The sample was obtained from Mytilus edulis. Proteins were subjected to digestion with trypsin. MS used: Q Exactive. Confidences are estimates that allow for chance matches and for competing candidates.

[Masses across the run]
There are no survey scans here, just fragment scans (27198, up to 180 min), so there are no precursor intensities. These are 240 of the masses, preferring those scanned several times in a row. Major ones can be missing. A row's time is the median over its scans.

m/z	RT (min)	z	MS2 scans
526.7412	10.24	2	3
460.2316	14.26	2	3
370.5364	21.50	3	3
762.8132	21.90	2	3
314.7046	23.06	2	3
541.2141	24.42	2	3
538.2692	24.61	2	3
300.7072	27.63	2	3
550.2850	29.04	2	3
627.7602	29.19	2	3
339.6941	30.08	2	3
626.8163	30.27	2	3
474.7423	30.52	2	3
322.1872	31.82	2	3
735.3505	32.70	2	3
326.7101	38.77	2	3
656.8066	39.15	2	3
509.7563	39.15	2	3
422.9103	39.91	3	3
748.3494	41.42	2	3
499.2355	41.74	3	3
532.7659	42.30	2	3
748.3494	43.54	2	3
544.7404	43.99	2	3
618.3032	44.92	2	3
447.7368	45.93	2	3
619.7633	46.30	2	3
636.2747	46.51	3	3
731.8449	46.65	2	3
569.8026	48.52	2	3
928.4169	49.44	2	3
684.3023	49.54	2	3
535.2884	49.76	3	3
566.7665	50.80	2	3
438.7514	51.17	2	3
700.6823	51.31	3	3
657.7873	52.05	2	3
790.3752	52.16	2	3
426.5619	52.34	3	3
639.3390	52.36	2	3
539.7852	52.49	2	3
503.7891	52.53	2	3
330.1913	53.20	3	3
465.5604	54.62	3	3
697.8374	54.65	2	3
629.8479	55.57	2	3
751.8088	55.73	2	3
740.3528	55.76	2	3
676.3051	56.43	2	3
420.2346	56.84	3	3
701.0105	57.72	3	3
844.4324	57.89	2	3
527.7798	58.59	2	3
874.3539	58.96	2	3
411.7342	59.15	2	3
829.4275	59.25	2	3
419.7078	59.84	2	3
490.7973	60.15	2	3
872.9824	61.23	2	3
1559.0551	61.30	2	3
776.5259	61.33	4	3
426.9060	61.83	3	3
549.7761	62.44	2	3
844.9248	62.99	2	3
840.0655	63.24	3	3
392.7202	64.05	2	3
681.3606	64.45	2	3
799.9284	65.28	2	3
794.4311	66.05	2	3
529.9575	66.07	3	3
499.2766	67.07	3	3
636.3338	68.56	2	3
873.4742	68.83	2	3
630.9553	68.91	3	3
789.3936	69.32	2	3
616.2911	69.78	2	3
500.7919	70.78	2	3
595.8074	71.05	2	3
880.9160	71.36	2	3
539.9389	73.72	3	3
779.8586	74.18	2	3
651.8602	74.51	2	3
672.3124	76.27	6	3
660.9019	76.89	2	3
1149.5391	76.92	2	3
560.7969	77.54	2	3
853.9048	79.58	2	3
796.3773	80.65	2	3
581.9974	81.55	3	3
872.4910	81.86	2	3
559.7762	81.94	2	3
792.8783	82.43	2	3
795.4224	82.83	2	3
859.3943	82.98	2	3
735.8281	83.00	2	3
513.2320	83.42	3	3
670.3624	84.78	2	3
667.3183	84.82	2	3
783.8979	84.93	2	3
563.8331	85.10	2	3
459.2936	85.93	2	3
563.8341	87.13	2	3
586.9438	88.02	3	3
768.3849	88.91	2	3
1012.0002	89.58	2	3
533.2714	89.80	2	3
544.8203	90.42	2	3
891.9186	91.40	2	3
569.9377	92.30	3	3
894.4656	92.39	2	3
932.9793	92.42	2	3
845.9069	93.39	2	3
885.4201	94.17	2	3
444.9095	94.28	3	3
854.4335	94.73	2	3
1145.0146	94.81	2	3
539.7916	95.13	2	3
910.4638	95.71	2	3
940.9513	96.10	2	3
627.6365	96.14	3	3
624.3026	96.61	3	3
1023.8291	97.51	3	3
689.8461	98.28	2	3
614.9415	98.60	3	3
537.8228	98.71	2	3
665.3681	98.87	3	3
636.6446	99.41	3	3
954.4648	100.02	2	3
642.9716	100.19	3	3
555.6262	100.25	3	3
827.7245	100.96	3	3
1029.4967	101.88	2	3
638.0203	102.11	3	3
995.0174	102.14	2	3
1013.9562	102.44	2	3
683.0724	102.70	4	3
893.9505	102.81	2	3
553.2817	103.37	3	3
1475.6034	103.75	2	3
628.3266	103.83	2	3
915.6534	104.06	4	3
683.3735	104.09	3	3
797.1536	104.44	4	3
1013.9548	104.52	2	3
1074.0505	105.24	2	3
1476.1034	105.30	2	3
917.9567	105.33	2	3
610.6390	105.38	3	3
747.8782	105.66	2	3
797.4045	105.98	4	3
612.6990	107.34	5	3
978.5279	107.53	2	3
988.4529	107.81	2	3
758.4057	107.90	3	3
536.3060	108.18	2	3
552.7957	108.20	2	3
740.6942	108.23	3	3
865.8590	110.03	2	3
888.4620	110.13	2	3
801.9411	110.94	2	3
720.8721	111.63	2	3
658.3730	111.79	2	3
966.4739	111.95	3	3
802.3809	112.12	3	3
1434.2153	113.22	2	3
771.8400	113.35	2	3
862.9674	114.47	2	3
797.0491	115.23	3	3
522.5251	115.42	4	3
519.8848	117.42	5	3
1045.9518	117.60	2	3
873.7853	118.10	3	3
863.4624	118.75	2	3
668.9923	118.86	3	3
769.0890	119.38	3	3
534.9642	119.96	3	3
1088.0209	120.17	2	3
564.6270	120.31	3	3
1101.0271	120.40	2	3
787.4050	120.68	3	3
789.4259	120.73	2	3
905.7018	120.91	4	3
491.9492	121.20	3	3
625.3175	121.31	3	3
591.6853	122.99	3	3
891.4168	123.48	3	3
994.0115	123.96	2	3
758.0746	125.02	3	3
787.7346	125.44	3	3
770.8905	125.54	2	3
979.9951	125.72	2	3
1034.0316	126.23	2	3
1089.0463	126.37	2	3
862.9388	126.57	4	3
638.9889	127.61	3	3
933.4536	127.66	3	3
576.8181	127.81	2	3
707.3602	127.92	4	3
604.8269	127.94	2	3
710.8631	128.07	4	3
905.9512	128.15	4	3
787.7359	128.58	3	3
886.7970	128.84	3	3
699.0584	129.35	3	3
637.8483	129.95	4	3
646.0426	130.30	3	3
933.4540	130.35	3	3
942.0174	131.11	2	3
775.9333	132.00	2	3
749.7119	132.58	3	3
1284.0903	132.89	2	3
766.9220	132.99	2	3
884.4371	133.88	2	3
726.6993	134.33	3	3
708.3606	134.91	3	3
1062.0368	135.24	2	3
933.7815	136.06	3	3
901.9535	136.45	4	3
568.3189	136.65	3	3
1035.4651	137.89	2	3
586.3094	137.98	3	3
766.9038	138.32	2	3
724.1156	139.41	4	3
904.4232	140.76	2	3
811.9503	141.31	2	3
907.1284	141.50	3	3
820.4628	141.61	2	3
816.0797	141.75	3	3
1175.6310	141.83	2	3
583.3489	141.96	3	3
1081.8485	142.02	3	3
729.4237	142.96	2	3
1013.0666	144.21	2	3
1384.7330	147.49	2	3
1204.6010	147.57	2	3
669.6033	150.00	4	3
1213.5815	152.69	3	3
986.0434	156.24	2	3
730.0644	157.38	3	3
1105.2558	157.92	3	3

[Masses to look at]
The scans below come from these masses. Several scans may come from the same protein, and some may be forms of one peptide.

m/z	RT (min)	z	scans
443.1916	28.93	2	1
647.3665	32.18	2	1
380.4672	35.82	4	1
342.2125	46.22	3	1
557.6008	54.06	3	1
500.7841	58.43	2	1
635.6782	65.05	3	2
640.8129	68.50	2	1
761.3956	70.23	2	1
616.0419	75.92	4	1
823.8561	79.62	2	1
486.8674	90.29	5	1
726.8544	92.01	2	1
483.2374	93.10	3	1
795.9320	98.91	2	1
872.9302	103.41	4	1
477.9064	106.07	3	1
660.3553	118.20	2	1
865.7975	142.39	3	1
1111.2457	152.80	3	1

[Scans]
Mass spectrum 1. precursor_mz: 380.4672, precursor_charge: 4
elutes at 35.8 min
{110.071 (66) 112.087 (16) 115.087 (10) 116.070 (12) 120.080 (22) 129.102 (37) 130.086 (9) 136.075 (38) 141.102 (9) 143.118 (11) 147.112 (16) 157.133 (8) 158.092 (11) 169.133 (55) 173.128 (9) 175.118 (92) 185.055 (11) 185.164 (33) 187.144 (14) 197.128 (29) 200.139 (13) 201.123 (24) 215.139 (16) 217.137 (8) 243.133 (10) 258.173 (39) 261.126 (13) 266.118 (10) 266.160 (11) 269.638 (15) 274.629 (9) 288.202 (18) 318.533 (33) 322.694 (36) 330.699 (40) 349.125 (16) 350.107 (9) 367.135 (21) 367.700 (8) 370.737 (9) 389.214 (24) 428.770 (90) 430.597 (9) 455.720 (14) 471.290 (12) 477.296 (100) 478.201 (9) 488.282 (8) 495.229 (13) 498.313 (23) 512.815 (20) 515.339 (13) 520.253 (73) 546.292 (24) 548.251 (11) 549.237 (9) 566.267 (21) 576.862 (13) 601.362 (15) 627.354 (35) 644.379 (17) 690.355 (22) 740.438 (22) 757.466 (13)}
Rank 1: DNHKAPVIEALRR [almost certain]
Source protein: RP-L10e (MEDL_14295, A0A8S3QUV2)
Fragment assignments: 110.071: immonium H | 112.087: immonium R-NH3 | 158.092: y1-NH3 | 169.133: int. PV-CO | 175.118: y1 | 197.128: int. PV | 200.139: int. KA | 215.139: int. IE-CO | 243.133: int. IE | 258.173: y4++ | 266.160: int. HK | 274.629: b5-H2O++ | 318.533: y8+++ | 322.694: y5++ | 349.125: b3-H2O | 350.107: b3-NH3 | 367.135: b3 | 428.770: y7++ | 430.597: y11+++ | 477.296: y8++ | 478.201: b4-NH3 | 495.229: b4 | 498.313: y4-NH3 | 512.815: y9++ | 515.339: y4 | 548.251: b5-H2O | 549.237: b5-NH3 | 566.267: b5 | 576.862: y10++ | 627.354: y5-NH3 | 644.379: y5 | 740.438: y6-NH3 | 757.466: y6

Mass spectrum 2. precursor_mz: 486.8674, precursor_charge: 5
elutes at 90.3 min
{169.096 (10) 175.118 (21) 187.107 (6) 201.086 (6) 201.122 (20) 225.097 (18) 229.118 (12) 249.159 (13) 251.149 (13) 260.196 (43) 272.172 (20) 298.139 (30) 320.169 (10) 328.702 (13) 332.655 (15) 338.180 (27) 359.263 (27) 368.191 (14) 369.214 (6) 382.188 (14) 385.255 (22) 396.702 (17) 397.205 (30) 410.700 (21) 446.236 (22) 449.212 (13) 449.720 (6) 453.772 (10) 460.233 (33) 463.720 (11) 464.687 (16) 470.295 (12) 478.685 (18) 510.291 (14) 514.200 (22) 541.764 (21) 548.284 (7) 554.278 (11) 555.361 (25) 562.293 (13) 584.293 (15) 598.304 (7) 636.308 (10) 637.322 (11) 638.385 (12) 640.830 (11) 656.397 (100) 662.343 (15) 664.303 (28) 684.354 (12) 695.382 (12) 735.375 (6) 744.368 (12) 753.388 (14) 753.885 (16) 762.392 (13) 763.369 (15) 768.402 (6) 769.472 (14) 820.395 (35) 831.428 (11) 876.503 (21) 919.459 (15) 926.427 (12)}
Rank 1: GVGPEKDHVYLQLSHLPAEVLK selected as M+1 [highly likely]
Source protein: Succinate dehydrogenase [ubiquinone] flavoprotein subunit, mitochondrial (MEDL_41764, A0A8S3TEG9)
Fragment assignments: 260.196: y2 | 298.139: int. PAE | 320.169: int. LSH-H2O | 328.702: y6++ | 338.180: int. LSH | 359.263: y3 | 397.205: int. PAEV | 410.700: b8++ | 453.772: y8++ | 460.233: b9++ | 470.295: y4-H2O | 510.291: int. PAEVL | 541.764: b10++ | 554.278: b15+++ | 598.304: b11++ | 638.385: y6-H2O | 656.397: y6 | 662.343: b12++ | 753.388: b14-H2O++ | 753.885: b14-NH3++ | 762.392: b14++ | 769.472: y7 | 820.395: b8 | 919.459: b9

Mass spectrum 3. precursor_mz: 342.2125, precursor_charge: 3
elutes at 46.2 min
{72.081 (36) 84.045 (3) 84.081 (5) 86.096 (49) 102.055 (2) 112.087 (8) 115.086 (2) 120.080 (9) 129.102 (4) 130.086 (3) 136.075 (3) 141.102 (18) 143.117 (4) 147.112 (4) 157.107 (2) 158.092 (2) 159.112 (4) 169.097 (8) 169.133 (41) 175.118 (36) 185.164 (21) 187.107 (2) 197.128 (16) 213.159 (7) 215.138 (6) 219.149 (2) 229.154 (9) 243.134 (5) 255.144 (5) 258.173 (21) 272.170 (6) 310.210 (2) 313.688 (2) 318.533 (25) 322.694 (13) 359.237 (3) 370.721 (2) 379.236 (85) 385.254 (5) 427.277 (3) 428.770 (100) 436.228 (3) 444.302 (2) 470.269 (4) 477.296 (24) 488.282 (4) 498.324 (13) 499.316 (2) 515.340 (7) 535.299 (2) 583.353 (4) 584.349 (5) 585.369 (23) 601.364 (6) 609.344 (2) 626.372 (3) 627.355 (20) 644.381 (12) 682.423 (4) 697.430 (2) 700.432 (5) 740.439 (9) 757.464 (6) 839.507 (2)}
Against scan 1, the neutral mass is about 494.22 Da lighter. Shared peaks include that scan's y4, y4++, y5, y5++, y6, y7++, y8++ and y8+++.
Rank 1: APVIEALRR [almost certain]
Source protein: RP-L10e (MEDL_14295, A0A8S3QUV2)
Fragment assignments: 72.081: immonium V | 84.045: immonium E-H2O | 86.096: immonium L/I | 102.055: immonium E | 112.087: immonium R-NH3 | 141.102: a2 | 157.107: y1-H2O | 158.092: y1-NH3 | 169.097: b2 | 169.133: int. PV-CO | 175.118: y1 | 185.164: int. VI-CO | 197.128: int. PV | 213.159: int. VI | 215.138: int. IE-CO | 243.134: int. IE | 258.173: y4++ | 310.210: int. PVI | 313.688: y5-H2O++ | 318.533: y8+++ | 322.694: y5++ | 370.721: y6-NH3++ | 379.236: y6++ | 427.277: y3-NH3 | 428.770: y7++ | 444.302: y3 | 470.269: int. EALR | 477.296: y8++ | 515.340: y4 | 626.372: y5-H2O | 627.355: y5-NH3 | 644.381: y5 | 740.439: y6-NH3 | 757.464: y6 | 839.507: y7-NH3

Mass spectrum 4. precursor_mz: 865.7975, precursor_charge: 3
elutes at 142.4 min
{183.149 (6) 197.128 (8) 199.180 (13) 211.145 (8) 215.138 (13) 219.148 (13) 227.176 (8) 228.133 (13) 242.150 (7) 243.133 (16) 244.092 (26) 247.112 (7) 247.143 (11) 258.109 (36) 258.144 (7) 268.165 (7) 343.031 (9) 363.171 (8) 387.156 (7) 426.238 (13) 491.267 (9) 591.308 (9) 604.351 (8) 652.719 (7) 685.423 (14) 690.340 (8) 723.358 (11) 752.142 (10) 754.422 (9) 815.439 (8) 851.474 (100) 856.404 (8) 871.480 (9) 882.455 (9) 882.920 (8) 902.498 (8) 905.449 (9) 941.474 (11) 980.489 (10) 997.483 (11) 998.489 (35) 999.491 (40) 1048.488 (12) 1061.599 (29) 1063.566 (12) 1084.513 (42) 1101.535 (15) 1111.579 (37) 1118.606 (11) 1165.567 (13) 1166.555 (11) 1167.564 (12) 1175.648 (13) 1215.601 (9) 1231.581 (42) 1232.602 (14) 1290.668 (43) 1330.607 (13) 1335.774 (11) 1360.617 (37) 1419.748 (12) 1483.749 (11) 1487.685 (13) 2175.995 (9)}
Rank 1: LLNPHQVFNLEN[Deamidated]GGPLPGLYVFR [highly likely]
Source protein: Diacylglycerol kinase (MEDL_54357, A0A8S3UFB3)
Fragment assignments: 199.180: a2 | 227.176: b2 | 268.165: int. GPL | 426.238: y7++ | 723.358: int. PHQVFN | 754.422: y6 | 851.474: y7 | 941.474: b18-NH3++ | 1061.599: y9 | 1063.566: b9 | 1175.648: y11 | 1290.668: y12 | 1419.748: y13

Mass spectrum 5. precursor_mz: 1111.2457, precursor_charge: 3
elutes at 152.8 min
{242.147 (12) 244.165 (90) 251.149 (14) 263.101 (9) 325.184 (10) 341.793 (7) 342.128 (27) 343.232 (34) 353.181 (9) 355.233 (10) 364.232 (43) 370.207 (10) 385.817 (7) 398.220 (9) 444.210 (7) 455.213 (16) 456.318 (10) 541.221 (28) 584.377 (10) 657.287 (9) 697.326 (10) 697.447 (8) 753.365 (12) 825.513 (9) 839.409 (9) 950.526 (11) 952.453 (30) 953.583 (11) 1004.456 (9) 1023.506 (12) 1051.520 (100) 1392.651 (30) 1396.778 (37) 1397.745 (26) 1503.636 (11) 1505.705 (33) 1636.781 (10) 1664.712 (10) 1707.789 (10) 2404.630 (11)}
Rank 1: LHLFPDDNVPDEIMANISDQIQQIQIVPK selected as M+1 [highly likely]
Source protein: Large ribosomal subunit protein uL13m (MEDL_4776, A0A8S3PYX7)
Fragment assignments: 242.147: int. QI | 244.165: y2 | 251.149: b2 | 342.128: int. PDE | 343.232: y3 | 355.233: int. IQI | 364.232: b3 | 370.207: int. QIQ | 398.220: int. HLF | 444.210: int. ISDQ | 455.213: int. PDEI | 456.318: y4 | 541.221: int. PDDNV | 584.377: y5 | 657.287: int. PDEIMA | 697.447: y6 | 753.365: b13++ | 825.513: y7 | 952.453: b8 | 953.583: y8 | 1051.520: b9 | 1392.651: b12 | 1396.778: y12 | 1505.705: b13 | 1636.781: b14 | 1707.789: b15

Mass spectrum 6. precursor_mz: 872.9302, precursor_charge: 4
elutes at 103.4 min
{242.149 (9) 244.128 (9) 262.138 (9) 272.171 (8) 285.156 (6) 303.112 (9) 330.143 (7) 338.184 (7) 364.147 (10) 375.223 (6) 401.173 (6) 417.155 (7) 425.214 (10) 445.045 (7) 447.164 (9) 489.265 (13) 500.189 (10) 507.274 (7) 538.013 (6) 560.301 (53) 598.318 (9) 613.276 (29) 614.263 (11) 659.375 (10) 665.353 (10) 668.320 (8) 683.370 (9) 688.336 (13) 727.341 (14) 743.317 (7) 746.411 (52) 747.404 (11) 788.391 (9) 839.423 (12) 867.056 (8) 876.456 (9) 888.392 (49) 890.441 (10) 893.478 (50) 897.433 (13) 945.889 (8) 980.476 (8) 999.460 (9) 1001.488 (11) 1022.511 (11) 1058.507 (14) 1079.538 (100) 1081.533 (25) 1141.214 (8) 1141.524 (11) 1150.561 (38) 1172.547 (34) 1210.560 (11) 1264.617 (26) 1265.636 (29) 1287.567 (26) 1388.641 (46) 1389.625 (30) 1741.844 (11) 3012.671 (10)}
Rank 1: AC[Carbamidomethyl]ANTIIEENKPGETIGPISQNAGEFSVANLDK selected as M+1 [highly likely]
Source protein: Succinate dehydrogenase [ubiquinone] flavoprotein subunit, mitochondrial (MEDL_41764, A0A8S3TEG9)
Fragment assignments: 244.128: y2-H2O | 262.138: y2 | 285.156: int. VAN | 303.112: b3 | 330.143: int. SQN | 375.223: y3 | 417.155: b4 | 447.164: int. C[Carbamidomethyl]ANT | 489.265: y4 | 500.189: b5-H2O | 560.301: y5 | 613.276: b6-H2O | 614.263: b6-NH3 | 659.375: y6 | 688.336: y13-NH3++ | 727.341: b7-NH3 | 746.411: y7 | 788.391: y15-NH3++ | 876.456: y8-NH3 | 893.478: y8 | 1022.511: y9 | 1079.538: y10 | 1150.561: y11 | 1264.617: y12 | 1741.844: b16

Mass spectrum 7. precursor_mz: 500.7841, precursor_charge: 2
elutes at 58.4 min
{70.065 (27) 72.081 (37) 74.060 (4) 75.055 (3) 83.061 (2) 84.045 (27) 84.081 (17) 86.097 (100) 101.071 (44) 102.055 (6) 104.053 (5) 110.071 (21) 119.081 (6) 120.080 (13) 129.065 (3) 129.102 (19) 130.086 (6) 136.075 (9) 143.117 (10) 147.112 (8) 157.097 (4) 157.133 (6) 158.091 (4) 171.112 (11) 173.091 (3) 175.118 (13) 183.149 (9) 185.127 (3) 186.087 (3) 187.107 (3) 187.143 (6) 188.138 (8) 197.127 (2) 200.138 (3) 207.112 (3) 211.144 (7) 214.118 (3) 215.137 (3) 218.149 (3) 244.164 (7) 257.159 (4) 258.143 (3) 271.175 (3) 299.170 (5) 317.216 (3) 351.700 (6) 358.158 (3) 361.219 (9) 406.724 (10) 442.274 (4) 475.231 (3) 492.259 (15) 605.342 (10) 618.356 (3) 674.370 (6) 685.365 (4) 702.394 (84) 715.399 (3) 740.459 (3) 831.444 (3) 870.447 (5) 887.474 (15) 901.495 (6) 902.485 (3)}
Rank 1: IGQPLMSVR [almost certain]
Source protein: RP-L10e (MEDL_14295, A0A8S3QUV2)
Fragment assignments: 70.065: immonium P | 72.081: immonium V | 84.045: immonium Q-NH3 | 86.097: immonium L/I | 101.071: immonium Q | 104.053: immonium M | 143.117: a2 | 158.091: y1-NH3 | 171.112: b2 | 175.118: y1 | 183.149: int. PL-CO | 186.087: int. GQ | 187.107: int. SV | 211.144: int. PL | 257.159: y2-NH3 | 271.175: a3 | 299.170: b3 | 351.700: y6++ | 361.219: y3 | 406.724: y7-H2O++ | 475.231: y4-NH3 | 492.259: y4 | 605.342: y5 | 685.365: y6-NH3 | 702.394: y6 | 870.447: y8-NH3 | 887.474: y8

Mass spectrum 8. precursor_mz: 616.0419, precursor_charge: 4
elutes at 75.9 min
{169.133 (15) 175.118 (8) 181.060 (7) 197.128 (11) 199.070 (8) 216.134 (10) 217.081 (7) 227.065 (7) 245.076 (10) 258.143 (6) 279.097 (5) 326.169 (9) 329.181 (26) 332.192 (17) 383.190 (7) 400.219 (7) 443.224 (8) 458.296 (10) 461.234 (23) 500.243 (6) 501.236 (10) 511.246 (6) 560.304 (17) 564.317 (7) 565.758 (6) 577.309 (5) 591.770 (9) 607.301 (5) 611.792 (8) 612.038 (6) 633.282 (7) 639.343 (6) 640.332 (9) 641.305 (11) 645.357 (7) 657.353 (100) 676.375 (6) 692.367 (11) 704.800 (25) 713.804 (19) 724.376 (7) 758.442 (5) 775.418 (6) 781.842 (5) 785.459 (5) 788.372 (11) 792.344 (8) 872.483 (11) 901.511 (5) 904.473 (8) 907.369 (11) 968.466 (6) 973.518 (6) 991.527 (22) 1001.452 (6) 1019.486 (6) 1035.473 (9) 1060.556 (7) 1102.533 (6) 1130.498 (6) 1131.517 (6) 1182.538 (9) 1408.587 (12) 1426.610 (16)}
Rank 1: EDFKDRIDEYDYSKPVEGQK [highly likely]
Source protein: Succinate dehydrogenase [ubiquinone] flavoprotein subunit, mitochondrial (MEDL_41764, A0A8S3TEG9)
Fragment assignments: 169.133: int. PV-CO | 197.128: int. PV | 216.134: int. SK | 217.081: a2 | 227.065: b2-H2O | 245.076: b2 | 258.143: y2-NH3 | 279.097: int. YD | 326.169: int. PVE | 329.181: y6++ | 332.192: y3 | 383.190: int. PVEG | 443.224: y4-H2O | 461.234: y4 | 500.243: int. DRID | 501.236: b8-H2O++ | 511.246: int. PVEGQ | 560.304: y5 | 565.758: b9-H2O++ | 611.792: parent-NH3++++ | 612.038: parent-NH3++++ 13C | 639.343: y6-H2O | 640.332: y6-NH3 | 657.353: y6 | 704.800: b11-H2O++ | 713.804: b11++ | 785.459: y7 | 872.483: y8 | 1001.452: b8-H2O | 1019.486: b8 | 1130.498: b9-H2O | 1408.587: b11-H2O | 1426.610: b11

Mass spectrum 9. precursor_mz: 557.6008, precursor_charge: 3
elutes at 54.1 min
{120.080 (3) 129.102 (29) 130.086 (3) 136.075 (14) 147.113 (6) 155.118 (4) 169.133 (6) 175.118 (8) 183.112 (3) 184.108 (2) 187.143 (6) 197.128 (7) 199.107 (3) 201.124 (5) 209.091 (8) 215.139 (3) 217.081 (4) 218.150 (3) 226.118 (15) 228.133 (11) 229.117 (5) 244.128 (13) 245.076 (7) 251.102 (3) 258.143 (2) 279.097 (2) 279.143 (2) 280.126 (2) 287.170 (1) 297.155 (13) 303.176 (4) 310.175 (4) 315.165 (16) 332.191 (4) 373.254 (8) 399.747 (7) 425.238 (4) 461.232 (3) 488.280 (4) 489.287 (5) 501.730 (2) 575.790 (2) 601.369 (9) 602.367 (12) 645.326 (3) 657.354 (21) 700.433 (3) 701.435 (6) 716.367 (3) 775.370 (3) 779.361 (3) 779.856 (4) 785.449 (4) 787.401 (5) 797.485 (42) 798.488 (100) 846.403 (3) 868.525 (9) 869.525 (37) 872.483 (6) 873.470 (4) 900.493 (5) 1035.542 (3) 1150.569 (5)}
Against scan 8, this peptide measures about 790.36 Da lighter. Shared peaks include scan 8's y3, y4, y6, y7 and y8.
Rank 1: IDEYDYSKPVEGQK [almost certain]
Source protein: Succinate dehydrogenase [ubiquinone] flavoprotein subunit, mitochondrial (MEDL_41764, A0A8S3TEG9)
Fragment assignments: 129.102: y1-H2O | 130.086: y1-NH3 | 136.075: immonium Y | 147.113: y1 | 201.124: a2 | 229.117: b2 | 258.143: y2-NH3 | 315.165: y3-NH3 | 332.191: y3 | 461.232: y4 | 575.790: y10++ | 657.354: y6 | 779.361: y13++ | 779.856: y13++ 13C | 785.449: y7 | 872.483: y8 | 1035.542: y9 | 1150.569: y10

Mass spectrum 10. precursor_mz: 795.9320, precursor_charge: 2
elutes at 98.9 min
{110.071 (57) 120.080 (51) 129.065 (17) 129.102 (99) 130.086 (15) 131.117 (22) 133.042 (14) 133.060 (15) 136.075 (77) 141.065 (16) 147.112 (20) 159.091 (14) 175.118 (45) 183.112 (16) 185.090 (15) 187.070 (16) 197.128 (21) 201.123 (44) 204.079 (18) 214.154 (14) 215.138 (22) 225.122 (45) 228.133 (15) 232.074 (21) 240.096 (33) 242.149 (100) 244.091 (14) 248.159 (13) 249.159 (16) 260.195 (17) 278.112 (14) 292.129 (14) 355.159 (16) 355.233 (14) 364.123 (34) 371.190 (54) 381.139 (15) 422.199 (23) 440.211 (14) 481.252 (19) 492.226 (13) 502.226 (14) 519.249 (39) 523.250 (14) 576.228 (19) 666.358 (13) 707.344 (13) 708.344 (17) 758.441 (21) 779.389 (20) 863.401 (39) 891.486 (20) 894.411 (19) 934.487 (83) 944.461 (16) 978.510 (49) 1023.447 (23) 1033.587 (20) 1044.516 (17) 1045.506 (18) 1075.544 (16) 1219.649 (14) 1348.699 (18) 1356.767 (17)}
Rank 1: LQELQSEFNLQIK selected as M+1 [almost certain]
Source protein: RP-S2 (MEDL_49016, A0A8S3TYX1)
Fragment assignments: 120.080: immonium F | 129.102: y1-H2O | 130.086: y1-NH3 | 147.112: y1 | 214.154: a2 | 225.122: b2-NH3 | 242.149: b2 | 260.195: y2 | 355.233: int. LQI | 371.190: b3 | 481.252: y8-NH3++ | 891.486: y7 | 978.510: y8 | 1219.649: y10 | 1348.699: y11

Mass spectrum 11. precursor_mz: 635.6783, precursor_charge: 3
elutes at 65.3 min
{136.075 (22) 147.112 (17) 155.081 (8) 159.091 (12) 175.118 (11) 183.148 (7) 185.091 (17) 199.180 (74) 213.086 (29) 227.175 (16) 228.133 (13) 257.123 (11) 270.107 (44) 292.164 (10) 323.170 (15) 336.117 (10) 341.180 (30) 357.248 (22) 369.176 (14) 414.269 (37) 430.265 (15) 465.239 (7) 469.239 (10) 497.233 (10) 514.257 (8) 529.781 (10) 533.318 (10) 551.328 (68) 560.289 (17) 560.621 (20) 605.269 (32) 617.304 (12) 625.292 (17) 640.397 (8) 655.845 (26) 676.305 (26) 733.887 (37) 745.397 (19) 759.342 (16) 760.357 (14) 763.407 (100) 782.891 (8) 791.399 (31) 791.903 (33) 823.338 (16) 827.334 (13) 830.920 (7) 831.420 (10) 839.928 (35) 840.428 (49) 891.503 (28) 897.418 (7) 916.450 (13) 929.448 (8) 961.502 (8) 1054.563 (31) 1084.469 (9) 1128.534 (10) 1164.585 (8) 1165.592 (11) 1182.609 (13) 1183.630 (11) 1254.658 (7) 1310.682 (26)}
Rank 1: LIPDGVGAQYKPDHGPLK [almost certain]
Source protein: RP-L10e (MEDL_14295, A0A8S3QUV2)
Fragment assignments: 136.075: immonium Y | 147.112: y1 | 155.081: int. GP | 185.091: int. PD-CO | 199.180: a2 | 213.086: int. PD | 227.175: b2 | 228.133: int. VGA | 257.123: int. GAQ | 270.107: int. PDG | 292.164: int. YK | 341.180: int. KPD | 357.248: y3 | 369.176: int. PDGV | 414.269: y4 | 497.233: int. PDGVGA | 551.328: y5 | 560.289: y16+++ | 560.621: y16+++ 13C | 617.304: int. PDHGPL | 655.845: y12++ | 733.887: y14++ | 745.397: y7-H2O | 763.407: y7 | 782.891: y15-NH3++ | 791.399: y15++ | 791.903: y15++ 13C | 830.920: y16-H2O++ | 831.420: y16-NH3++ | 839.928: y16++ | 840.428: y16++ 13C | 891.503: y8 | 1054.563: y9 | 1165.592: y10-NH3 | 1310.682: y12

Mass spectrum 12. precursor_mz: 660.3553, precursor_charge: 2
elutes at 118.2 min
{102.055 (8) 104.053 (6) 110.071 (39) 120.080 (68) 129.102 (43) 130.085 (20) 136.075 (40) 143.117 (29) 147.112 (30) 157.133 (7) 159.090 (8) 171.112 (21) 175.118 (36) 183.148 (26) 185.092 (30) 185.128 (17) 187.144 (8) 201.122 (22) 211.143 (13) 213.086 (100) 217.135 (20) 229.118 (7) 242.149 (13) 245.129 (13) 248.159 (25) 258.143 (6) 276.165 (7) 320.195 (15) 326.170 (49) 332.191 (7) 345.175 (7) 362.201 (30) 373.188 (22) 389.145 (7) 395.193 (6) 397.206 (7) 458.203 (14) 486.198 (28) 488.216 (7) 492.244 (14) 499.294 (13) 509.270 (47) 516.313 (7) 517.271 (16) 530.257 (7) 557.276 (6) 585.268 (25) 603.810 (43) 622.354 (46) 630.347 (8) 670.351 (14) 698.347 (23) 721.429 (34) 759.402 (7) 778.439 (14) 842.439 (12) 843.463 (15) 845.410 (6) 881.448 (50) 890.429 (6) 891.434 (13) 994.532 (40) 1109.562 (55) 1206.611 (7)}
Rank 1: IPDLC[Carbamidomethyl]VIFNTK [almost certain]
Source protein: RP-S2 (MEDL_49016, A0A8S3TYX1)
Fragment assignments: 120.080: immonium F | 129.102: y1-H2O | 130.085: y1-NH3 | 147.112: y1 | 183.148: a2 | 185.092: int. PD-CO | 201.122: int. DL-CO | 211.143: b2 | 213.086: int. PD | 229.118: int. DL | 248.159: y2 | 326.170: b3 | 345.175: y3-NH3 | 362.201: y3 | 373.188: int. LC[Carbamidomethyl]V | 389.145: int. DLC[Carbamidomethyl] | 486.198: int. PDLC[Carbamidomethyl] | 488.216: int. DLC[Carbamidomethyl]V | 492.244: y4-NH3 | 509.270: y4 | 585.268: int. PDLC[Carbamidomethyl]V | 603.810: y10++ | 622.354: y5 | 698.347: b6 | 881.448: y7 | 994.532: y8 | 1109.562: y9 | 1206.611: y10

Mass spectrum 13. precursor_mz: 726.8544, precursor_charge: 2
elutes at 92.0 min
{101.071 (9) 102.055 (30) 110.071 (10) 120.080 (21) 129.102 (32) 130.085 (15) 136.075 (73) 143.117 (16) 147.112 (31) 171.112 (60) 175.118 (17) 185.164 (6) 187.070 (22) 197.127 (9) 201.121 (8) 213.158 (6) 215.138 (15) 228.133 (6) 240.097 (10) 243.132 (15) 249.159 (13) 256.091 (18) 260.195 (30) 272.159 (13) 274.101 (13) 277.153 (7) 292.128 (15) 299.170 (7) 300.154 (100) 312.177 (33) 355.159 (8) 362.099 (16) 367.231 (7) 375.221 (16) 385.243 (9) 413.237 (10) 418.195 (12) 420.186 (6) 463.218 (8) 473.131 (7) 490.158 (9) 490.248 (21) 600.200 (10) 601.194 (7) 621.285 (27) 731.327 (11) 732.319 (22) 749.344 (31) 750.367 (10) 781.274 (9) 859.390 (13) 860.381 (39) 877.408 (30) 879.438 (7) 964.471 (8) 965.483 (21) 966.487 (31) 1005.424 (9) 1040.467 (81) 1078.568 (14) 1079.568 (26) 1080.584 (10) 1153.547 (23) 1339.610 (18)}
Rank 1: LGELYQQMDDLK [almost certain]
Source protein: Succinate dehydrogenase [ubiquinone] flavoprotein subunit, mitochondrial (MEDL_41764, A0A8S3TEG9)
Fragment assignments: 101.071: immonium Q | 102.055: immonium E | 129.102: y1-H2O | 130.085: y1-NH3 | 136.075: immonium Y | 143.117: a2 | 147.112: y1 | 171.112: b2 | 187.070: int. GE | 215.138: int. EL-CO | 243.132: int. EL | 249.159: int. LY-CO | 260.195: y2 | 272.159: a3 | 277.153: int. LY | 292.128: int. YQ | 300.154: b3 | 362.099: int. MDD | 375.221: y3 | 385.243: a4 | 413.237: b4 | 420.186: int. YQQ | 463.218: int. GELY | 490.158: int. QMDD | 490.248: y4 | 621.285: y5 | 732.319: y6-NH3 | 749.344: y6 | 859.390: y7-H2O | 860.381: y7-NH3 | 877.408: y7 | 1040.467: y8 | 1153.547: y9 | 1339.610: y11

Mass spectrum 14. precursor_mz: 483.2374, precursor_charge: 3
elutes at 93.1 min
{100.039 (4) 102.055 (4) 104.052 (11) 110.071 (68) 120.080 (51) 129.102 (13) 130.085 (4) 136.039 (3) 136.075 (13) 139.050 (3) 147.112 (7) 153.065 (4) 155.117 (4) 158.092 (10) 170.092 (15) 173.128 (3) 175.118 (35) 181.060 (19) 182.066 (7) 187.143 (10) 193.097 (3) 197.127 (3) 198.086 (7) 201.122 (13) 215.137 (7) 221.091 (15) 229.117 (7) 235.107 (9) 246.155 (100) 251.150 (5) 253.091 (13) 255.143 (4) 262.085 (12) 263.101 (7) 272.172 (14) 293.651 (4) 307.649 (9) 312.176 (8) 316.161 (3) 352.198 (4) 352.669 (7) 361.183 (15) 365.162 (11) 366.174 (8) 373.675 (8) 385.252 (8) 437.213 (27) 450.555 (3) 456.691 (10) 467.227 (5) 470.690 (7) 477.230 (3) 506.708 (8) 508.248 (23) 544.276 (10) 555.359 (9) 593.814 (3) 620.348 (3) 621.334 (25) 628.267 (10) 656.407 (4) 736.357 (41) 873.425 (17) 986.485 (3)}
Rank 1: NM[Oxidation]VTLHDLFDAR [almost certain]
Source protein: RP-S2 (MEDL_49016, A0A8S3TYX1)
Fragment assignments: 104.052: immonium M | 110.071: immonium H | 120.080: immonium F | 158.092: y1-NH3 | 173.128: int. VT-CO | 175.118: y1 | 187.143: int. TL-CO | 197.127: int. TL-H2O | 198.086: b2-CH4SO | 201.122: int. VT | 215.137: int. TL | 229.117: int. DL | 235.107: int. FD-CO | 246.155: y2 | 251.150: int. LH | 253.091: int. HD | 262.085: b2 | 263.101: int. FD | 352.198: int. TLH | 361.183: y3 | 366.174: int. LHD | 437.213: y7++ | 467.227: int. TLHD | 477.230: parent-H2O+++ | 508.248: y4 | 593.814: y10++ | 621.334: y5 | 736.357: y6 | 873.425: y7

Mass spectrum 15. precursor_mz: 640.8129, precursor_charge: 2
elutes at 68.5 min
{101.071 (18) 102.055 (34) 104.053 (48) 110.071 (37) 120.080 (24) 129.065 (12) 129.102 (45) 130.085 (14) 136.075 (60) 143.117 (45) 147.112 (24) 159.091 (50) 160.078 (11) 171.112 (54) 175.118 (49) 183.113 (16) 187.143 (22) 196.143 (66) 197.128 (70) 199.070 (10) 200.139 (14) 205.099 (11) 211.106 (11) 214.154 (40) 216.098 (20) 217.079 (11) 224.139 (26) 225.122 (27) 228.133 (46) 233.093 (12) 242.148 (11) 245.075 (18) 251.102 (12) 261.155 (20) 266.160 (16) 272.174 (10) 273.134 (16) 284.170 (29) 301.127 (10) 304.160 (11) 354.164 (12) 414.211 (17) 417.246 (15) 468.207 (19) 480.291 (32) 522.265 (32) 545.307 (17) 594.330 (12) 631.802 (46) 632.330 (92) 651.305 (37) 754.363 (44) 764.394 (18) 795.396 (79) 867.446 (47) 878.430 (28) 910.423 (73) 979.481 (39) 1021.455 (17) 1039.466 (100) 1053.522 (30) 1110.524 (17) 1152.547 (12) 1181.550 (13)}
Rank 1: QLEDYSQLER [highly likely]
Source protein: Large ribosomal subunit protein uL13m (MEDL_4776, A0A8S3PYX7)
Fragment assignments: 101.071: a1 | 102.055: immonium E | 136.075: immonium Y | 175.118: y1 | 214.154: a2 | 224.139: b2-H2O | 225.122: b2-NH3 | 242.148: b2 | 304.160: y2 | 354.164: b3-NH3 | 417.246: y3 | 468.207: b4-H2O | 545.307: y4 | 631.802: parent-H2O++ | 632.330: y5 | 795.396: y6 | 910.423: y7 | 1021.455: y8-H2O | 1039.466: y8 | 1152.547: y9
Likely interfering peptide: INWLC[Carbamidomethyl]NPVHK (2+), giving 147.112: y1 | 228.133: b2 | 284.170: y2 | 414.211: b3 | 480.291: y4 | 594.330: y5 | 754.363: y6 | 867.446: y7 | 1053.522: y8

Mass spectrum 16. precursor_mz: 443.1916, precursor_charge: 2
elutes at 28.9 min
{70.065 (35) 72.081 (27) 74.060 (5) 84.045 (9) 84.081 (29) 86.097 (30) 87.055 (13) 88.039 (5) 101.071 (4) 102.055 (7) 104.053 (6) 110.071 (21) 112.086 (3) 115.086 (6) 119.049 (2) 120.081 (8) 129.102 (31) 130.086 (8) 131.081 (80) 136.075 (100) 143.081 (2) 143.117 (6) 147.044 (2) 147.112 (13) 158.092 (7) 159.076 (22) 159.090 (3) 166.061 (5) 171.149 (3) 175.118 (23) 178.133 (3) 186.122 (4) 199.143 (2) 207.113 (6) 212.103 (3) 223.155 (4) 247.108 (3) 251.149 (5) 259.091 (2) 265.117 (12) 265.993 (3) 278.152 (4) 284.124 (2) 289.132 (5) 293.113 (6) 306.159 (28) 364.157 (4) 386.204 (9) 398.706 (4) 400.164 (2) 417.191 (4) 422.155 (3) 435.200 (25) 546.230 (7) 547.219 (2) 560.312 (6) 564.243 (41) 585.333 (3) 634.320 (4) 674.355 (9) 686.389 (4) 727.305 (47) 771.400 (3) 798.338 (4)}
Rank 1: GTYEEMR [almost certain]
Source protein: RP-L10e (MEDL_14295, A0A8S3QUV2)
Fragment assignments: 74.060: immonium T | 84.045: immonium E-H2O | 102.055: immonium E | 104.053: immonium M | 112.086: immonium R-NH3 | 131.081: a2 | 136.075: immonium Y | 158.092: y1-NH3 | 159.076: b2 | 175.118: y1 | 247.108: int. TY-H2O | 259.091: int. EE | 265.117: int. TY | 289.132: y2-NH3 | 293.113: int. YE | 306.159: y2 | 364.157: y5++ | 417.191: y3-H2O | 422.155: int. YEE | 435.200: y3 | 546.230: y4-H2O | 547.219: y4-NH3 | 564.243: y4 | 727.305: y5

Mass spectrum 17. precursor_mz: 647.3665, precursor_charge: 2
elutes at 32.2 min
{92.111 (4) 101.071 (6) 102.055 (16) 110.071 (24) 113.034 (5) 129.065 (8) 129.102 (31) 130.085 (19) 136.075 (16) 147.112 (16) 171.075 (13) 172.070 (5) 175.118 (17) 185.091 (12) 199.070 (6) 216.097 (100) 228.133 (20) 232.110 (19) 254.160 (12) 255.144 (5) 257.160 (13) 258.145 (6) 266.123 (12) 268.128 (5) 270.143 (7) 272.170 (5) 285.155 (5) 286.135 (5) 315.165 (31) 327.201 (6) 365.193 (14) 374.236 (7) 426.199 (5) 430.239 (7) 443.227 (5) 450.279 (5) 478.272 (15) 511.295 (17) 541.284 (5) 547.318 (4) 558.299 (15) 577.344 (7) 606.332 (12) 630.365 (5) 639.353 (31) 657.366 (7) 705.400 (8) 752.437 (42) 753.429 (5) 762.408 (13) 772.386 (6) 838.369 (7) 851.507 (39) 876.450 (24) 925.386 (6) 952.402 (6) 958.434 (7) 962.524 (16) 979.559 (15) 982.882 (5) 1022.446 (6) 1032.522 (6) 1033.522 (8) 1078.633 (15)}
Rank 1: TNVQVIGAHVQK [almost certain]
Source protein: VWFA domain-containing protein (MEDL_12135, A0A8S3QKY7)
Fragment assignments: 101.071: immonium Q | 110.071: immonium H | 129.065: int. GA | 129.102: y1-H2O | 130.085: y1-NH3 | 147.112: y1 | 199.070: b2-NH3 | 216.097: b2 | 228.133: int. VQ | 257.160: y2-H2O | 258.145: y2-NH3 | 266.123: int. GAH | 315.165: b3 | 327.201: int. VQV | 365.193: int. HVQ | 374.236: y3 | 426.199: b4-NH3 | 443.227: b4 | 511.295: y4 | 639.353: y6 | 752.437: y7 | 851.507: y8 | 979.559: y9 | 1078.633: y10

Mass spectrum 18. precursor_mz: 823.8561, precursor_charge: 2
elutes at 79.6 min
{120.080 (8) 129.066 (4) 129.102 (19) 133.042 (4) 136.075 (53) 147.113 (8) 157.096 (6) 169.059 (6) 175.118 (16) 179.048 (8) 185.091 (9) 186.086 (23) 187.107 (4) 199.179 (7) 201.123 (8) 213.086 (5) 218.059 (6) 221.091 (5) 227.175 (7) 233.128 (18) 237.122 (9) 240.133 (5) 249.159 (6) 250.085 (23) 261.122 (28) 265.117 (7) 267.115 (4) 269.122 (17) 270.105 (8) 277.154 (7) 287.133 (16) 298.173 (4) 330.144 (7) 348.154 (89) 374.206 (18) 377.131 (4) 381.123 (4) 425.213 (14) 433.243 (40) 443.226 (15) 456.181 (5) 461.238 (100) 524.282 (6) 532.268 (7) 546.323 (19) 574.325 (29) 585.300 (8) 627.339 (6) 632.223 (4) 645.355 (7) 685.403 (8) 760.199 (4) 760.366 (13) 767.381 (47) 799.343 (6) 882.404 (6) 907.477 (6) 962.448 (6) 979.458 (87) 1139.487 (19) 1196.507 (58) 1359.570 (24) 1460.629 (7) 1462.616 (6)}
Rank 1: GQTYGC[Carbamidomethyl]PDGWVSYR selected as M+1 [almost certain]
Source protein: MRC (MEDL_2857, A0A8S3PUL7)
Fragment assignments: 133.042: immonium C(cam) | 136.075: immonium Y | 169.059: b2-NH3 | 175.118: y1 | 186.086: b2 | 269.122: b3-H2O | 270.105: b3-NH3 | 287.133: b3 | 381.123: int. YGC[Carbamidomethyl] | 425.213: y3 | 524.282: y4 | 767.381: y6 | 882.404: y7 | 979.458: y8 | 1139.487: y9 | 1196.507: y10 | 1359.570: y11 | 1460.629: y12

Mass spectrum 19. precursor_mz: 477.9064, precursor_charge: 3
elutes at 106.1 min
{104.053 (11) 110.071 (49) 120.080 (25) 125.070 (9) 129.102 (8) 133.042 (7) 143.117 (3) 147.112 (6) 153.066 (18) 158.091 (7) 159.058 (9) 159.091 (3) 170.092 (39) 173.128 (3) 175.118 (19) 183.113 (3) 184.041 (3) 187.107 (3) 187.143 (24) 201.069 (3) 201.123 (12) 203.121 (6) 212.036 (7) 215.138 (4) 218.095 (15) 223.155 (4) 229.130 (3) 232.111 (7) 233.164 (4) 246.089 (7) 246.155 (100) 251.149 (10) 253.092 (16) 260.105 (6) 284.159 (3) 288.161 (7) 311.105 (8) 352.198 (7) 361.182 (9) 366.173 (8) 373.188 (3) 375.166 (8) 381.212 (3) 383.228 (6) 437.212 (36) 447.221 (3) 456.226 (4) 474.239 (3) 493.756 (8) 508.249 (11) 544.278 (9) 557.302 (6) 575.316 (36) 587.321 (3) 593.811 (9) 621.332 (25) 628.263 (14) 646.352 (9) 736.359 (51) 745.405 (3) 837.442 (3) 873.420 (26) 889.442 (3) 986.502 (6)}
Relative to scan 14, the neutral mass is about 15.99 Da lighter. Shared peaks include that scan's y2, y3, y4, y5, y6, y7, y7++ and y10++. Moved by the same mass: scan 14's b2 to 246.089.
Rank 1: NMVTLHDLFDAR [almost certain]
Source protein: RP-S2 (MEDL_49016, A0A8S3TYX1)
Fragment assignments: 104.053: immonium M | 110.071: immonium H | 120.080: immonium F | 158.091: y1-NH3 | 173.128: int. VT-CO | 175.118: y1 | 183.113: int. VT-H2O | 187.143: int. TL-CO | 201.123: int. VT | 215.138: int. TL | 218.095: a2 | 223.155: int. LH-CO | 229.130: y2-NH3 | 246.089: b2 | 246.155: y2 | 251.149: int. LH | 253.092: int. HD | 352.198: int. TLH | 361.182: y3 | 366.173: int. LHD | 437.212: y7++ | 447.221: int. LFDA | 493.756: y8++ | 508.249: y4 | 544.278: y9++ | 593.811: y10++ | 621.332: y5 | 736.359: y6 | 873.420: y7 | 986.502: y8

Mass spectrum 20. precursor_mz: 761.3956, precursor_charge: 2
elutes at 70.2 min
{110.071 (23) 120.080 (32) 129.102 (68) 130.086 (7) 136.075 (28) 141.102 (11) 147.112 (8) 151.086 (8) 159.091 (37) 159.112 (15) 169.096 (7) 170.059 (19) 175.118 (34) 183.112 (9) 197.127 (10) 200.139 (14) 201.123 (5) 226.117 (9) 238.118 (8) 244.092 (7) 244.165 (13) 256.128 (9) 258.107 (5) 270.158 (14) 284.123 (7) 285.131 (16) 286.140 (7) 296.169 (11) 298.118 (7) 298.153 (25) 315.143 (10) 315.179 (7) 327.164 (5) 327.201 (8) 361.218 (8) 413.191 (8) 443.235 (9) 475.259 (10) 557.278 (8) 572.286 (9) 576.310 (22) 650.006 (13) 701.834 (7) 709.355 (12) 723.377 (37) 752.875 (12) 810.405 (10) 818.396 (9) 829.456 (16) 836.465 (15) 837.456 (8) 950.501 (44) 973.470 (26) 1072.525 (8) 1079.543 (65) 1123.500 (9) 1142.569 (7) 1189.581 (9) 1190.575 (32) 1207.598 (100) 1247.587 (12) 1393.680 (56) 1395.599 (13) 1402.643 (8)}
Rank 1: KWQENLFTNSVR [almost certain]
Source protein: RP-S2 (MEDL_49016, A0A8S3TYX1)
Fragment assignments: 120.080: immonium F | 159.091: immonium W | 175.118: y1 | 244.092: int. EN | 258.107: int. QE | 298.153: b2-NH3 | 315.143: int. WQ | 315.179: b2 | 361.218: y3 | 443.235: b3 | 475.259: y4 | 572.286: b4 | 576.310: y5 | 723.377: y6 | 752.875: parent-NH3++ | 836.465: y7 | 950.501: y8 | 1079.543: y9 | 1189.581: y10-H2O | 1190.575: y10-NH3 | 1207.598: y10 | 1393.680: y11

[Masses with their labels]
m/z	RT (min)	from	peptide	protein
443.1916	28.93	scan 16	GTYEEMR	RP-L10e (A0A8S3QUV2)
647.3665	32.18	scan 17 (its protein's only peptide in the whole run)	TNVQVIGAHVQK	VWFA domain-containing protein (A0A8S3QKY7) (rests on one peptide)
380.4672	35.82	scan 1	DNHKAPVIEALRR	RP-L10e (A0A8S3QUV2)
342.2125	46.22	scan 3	APVIEALRR	RP-L10e (A0A8S3QUV2)
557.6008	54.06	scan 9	IDEYDYSKPVEGQK	Succinate dehydrogenase [ubiquinone] flavoprotein subunit, mitochondrial (A0A8S3TEG9)
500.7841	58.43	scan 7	IGQPLMSVR	RP-L10e (A0A8S3QUV2)
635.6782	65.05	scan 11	LIPDGVGAQYKPDHGPLK	RP-L10e (A0A8S3QUV2)
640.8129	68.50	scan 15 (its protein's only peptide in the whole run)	QLEDYSQLER	Large ribosomal subunit protein uL13m (A0A8S3PYX7) (rests on one peptide)
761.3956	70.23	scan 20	KWQENLFTNSVR	RP-S2 (A0A8S3TYX1)
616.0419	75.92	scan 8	EDFKDRIDEYDYSKPVEGQK	Succinate dehydrogenase [ubiquinone] flavoprotein subunit, mitochondrial (A0A8S3TEG9)
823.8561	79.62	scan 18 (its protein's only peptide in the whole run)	GQTYGC[Carbamidomethyl]PDGWVSYR selected as M+1	MRC (A0A8S3PUL7) (rests on one peptide)
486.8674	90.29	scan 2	GVGPEKDHVYLQLSHLPAEVLK selected as M+1	Succinate dehydrogenase [ubiquinone] flavoprotein subunit, mitochondrial (A0A8S3TEG9)
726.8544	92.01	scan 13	LGELYQQMDDLK	Succinate dehydrogenase [ubiquinone] flavoprotein subunit, mitochondrial (A0A8S3TEG9)
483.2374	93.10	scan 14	NM[Oxidation]VTLHDLFDAR	RP-S2 (A0A8S3TYX1)
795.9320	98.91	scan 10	LQELQSEFNLQIK selected as M+1	RP-S2 (A0A8S3TYX1)
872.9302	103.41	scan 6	AC[Carbamidomethyl]ANTIIEENKPGETIGPISQNAGEFSVANLDK selected as M+1	Succinate dehydrogenase [ubiquinone] flavoprotein subunit, mitochondrial (A0A8S3TEG9)
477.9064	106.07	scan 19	NMVTLHDLFDAR	RP-S2 (A0A8S3TYX1)
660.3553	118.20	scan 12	IPDLC[Carbamidomethyl]VIFNTK	RP-S2 (A0A8S3TYX1)
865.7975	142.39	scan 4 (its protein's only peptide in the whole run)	LLNPHQVFNLEN[Deamidated]GGPLPGLYVFR	Diacylglycerol kinase (A0A8S3UFB3) (rests on one peptide)
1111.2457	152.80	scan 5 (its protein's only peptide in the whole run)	LHLFPDDNVPDEIMANISDQIQQIQIVPK selected as M+1	Large ribosomal subunit protein uL13m (A0A8S3PYX7) (rests on one peptide)

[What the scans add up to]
- Scans 1, 3, 7, 11 and 16: 5 peptides of RP-L10e (MEDL_14295, A0A8S3QUV2). These scans cover residues 131-139, 142-154, 179-185 and 190-207 of its 213 residues.
- Scans 2, 6, 8, 9 and 13: 5 peptides of Succinate dehydrogenase [ubiquinone] flavoprotein subunit, mitochondrial (MEDL_41764, A0A8S3TEG9). These scans cover residues 359-380, 469-501, 542-553 and 598-617 of its 681 residues.
- Scans 5 and 15: 2 peptides of Large ribosomal subunit protein uL13m (MEDL_4776, A0A8S3PYX7). These scans cover residues 123-161 of its 190 residues.
- Scans 10, 12, 14, 19 and 20: 4 peptides of RP-S2 (MEDL_49016, A0A8S3TYX1). These scans cover residues 50-62, 89-100, 182-193 and 201-211 of its 251 residues.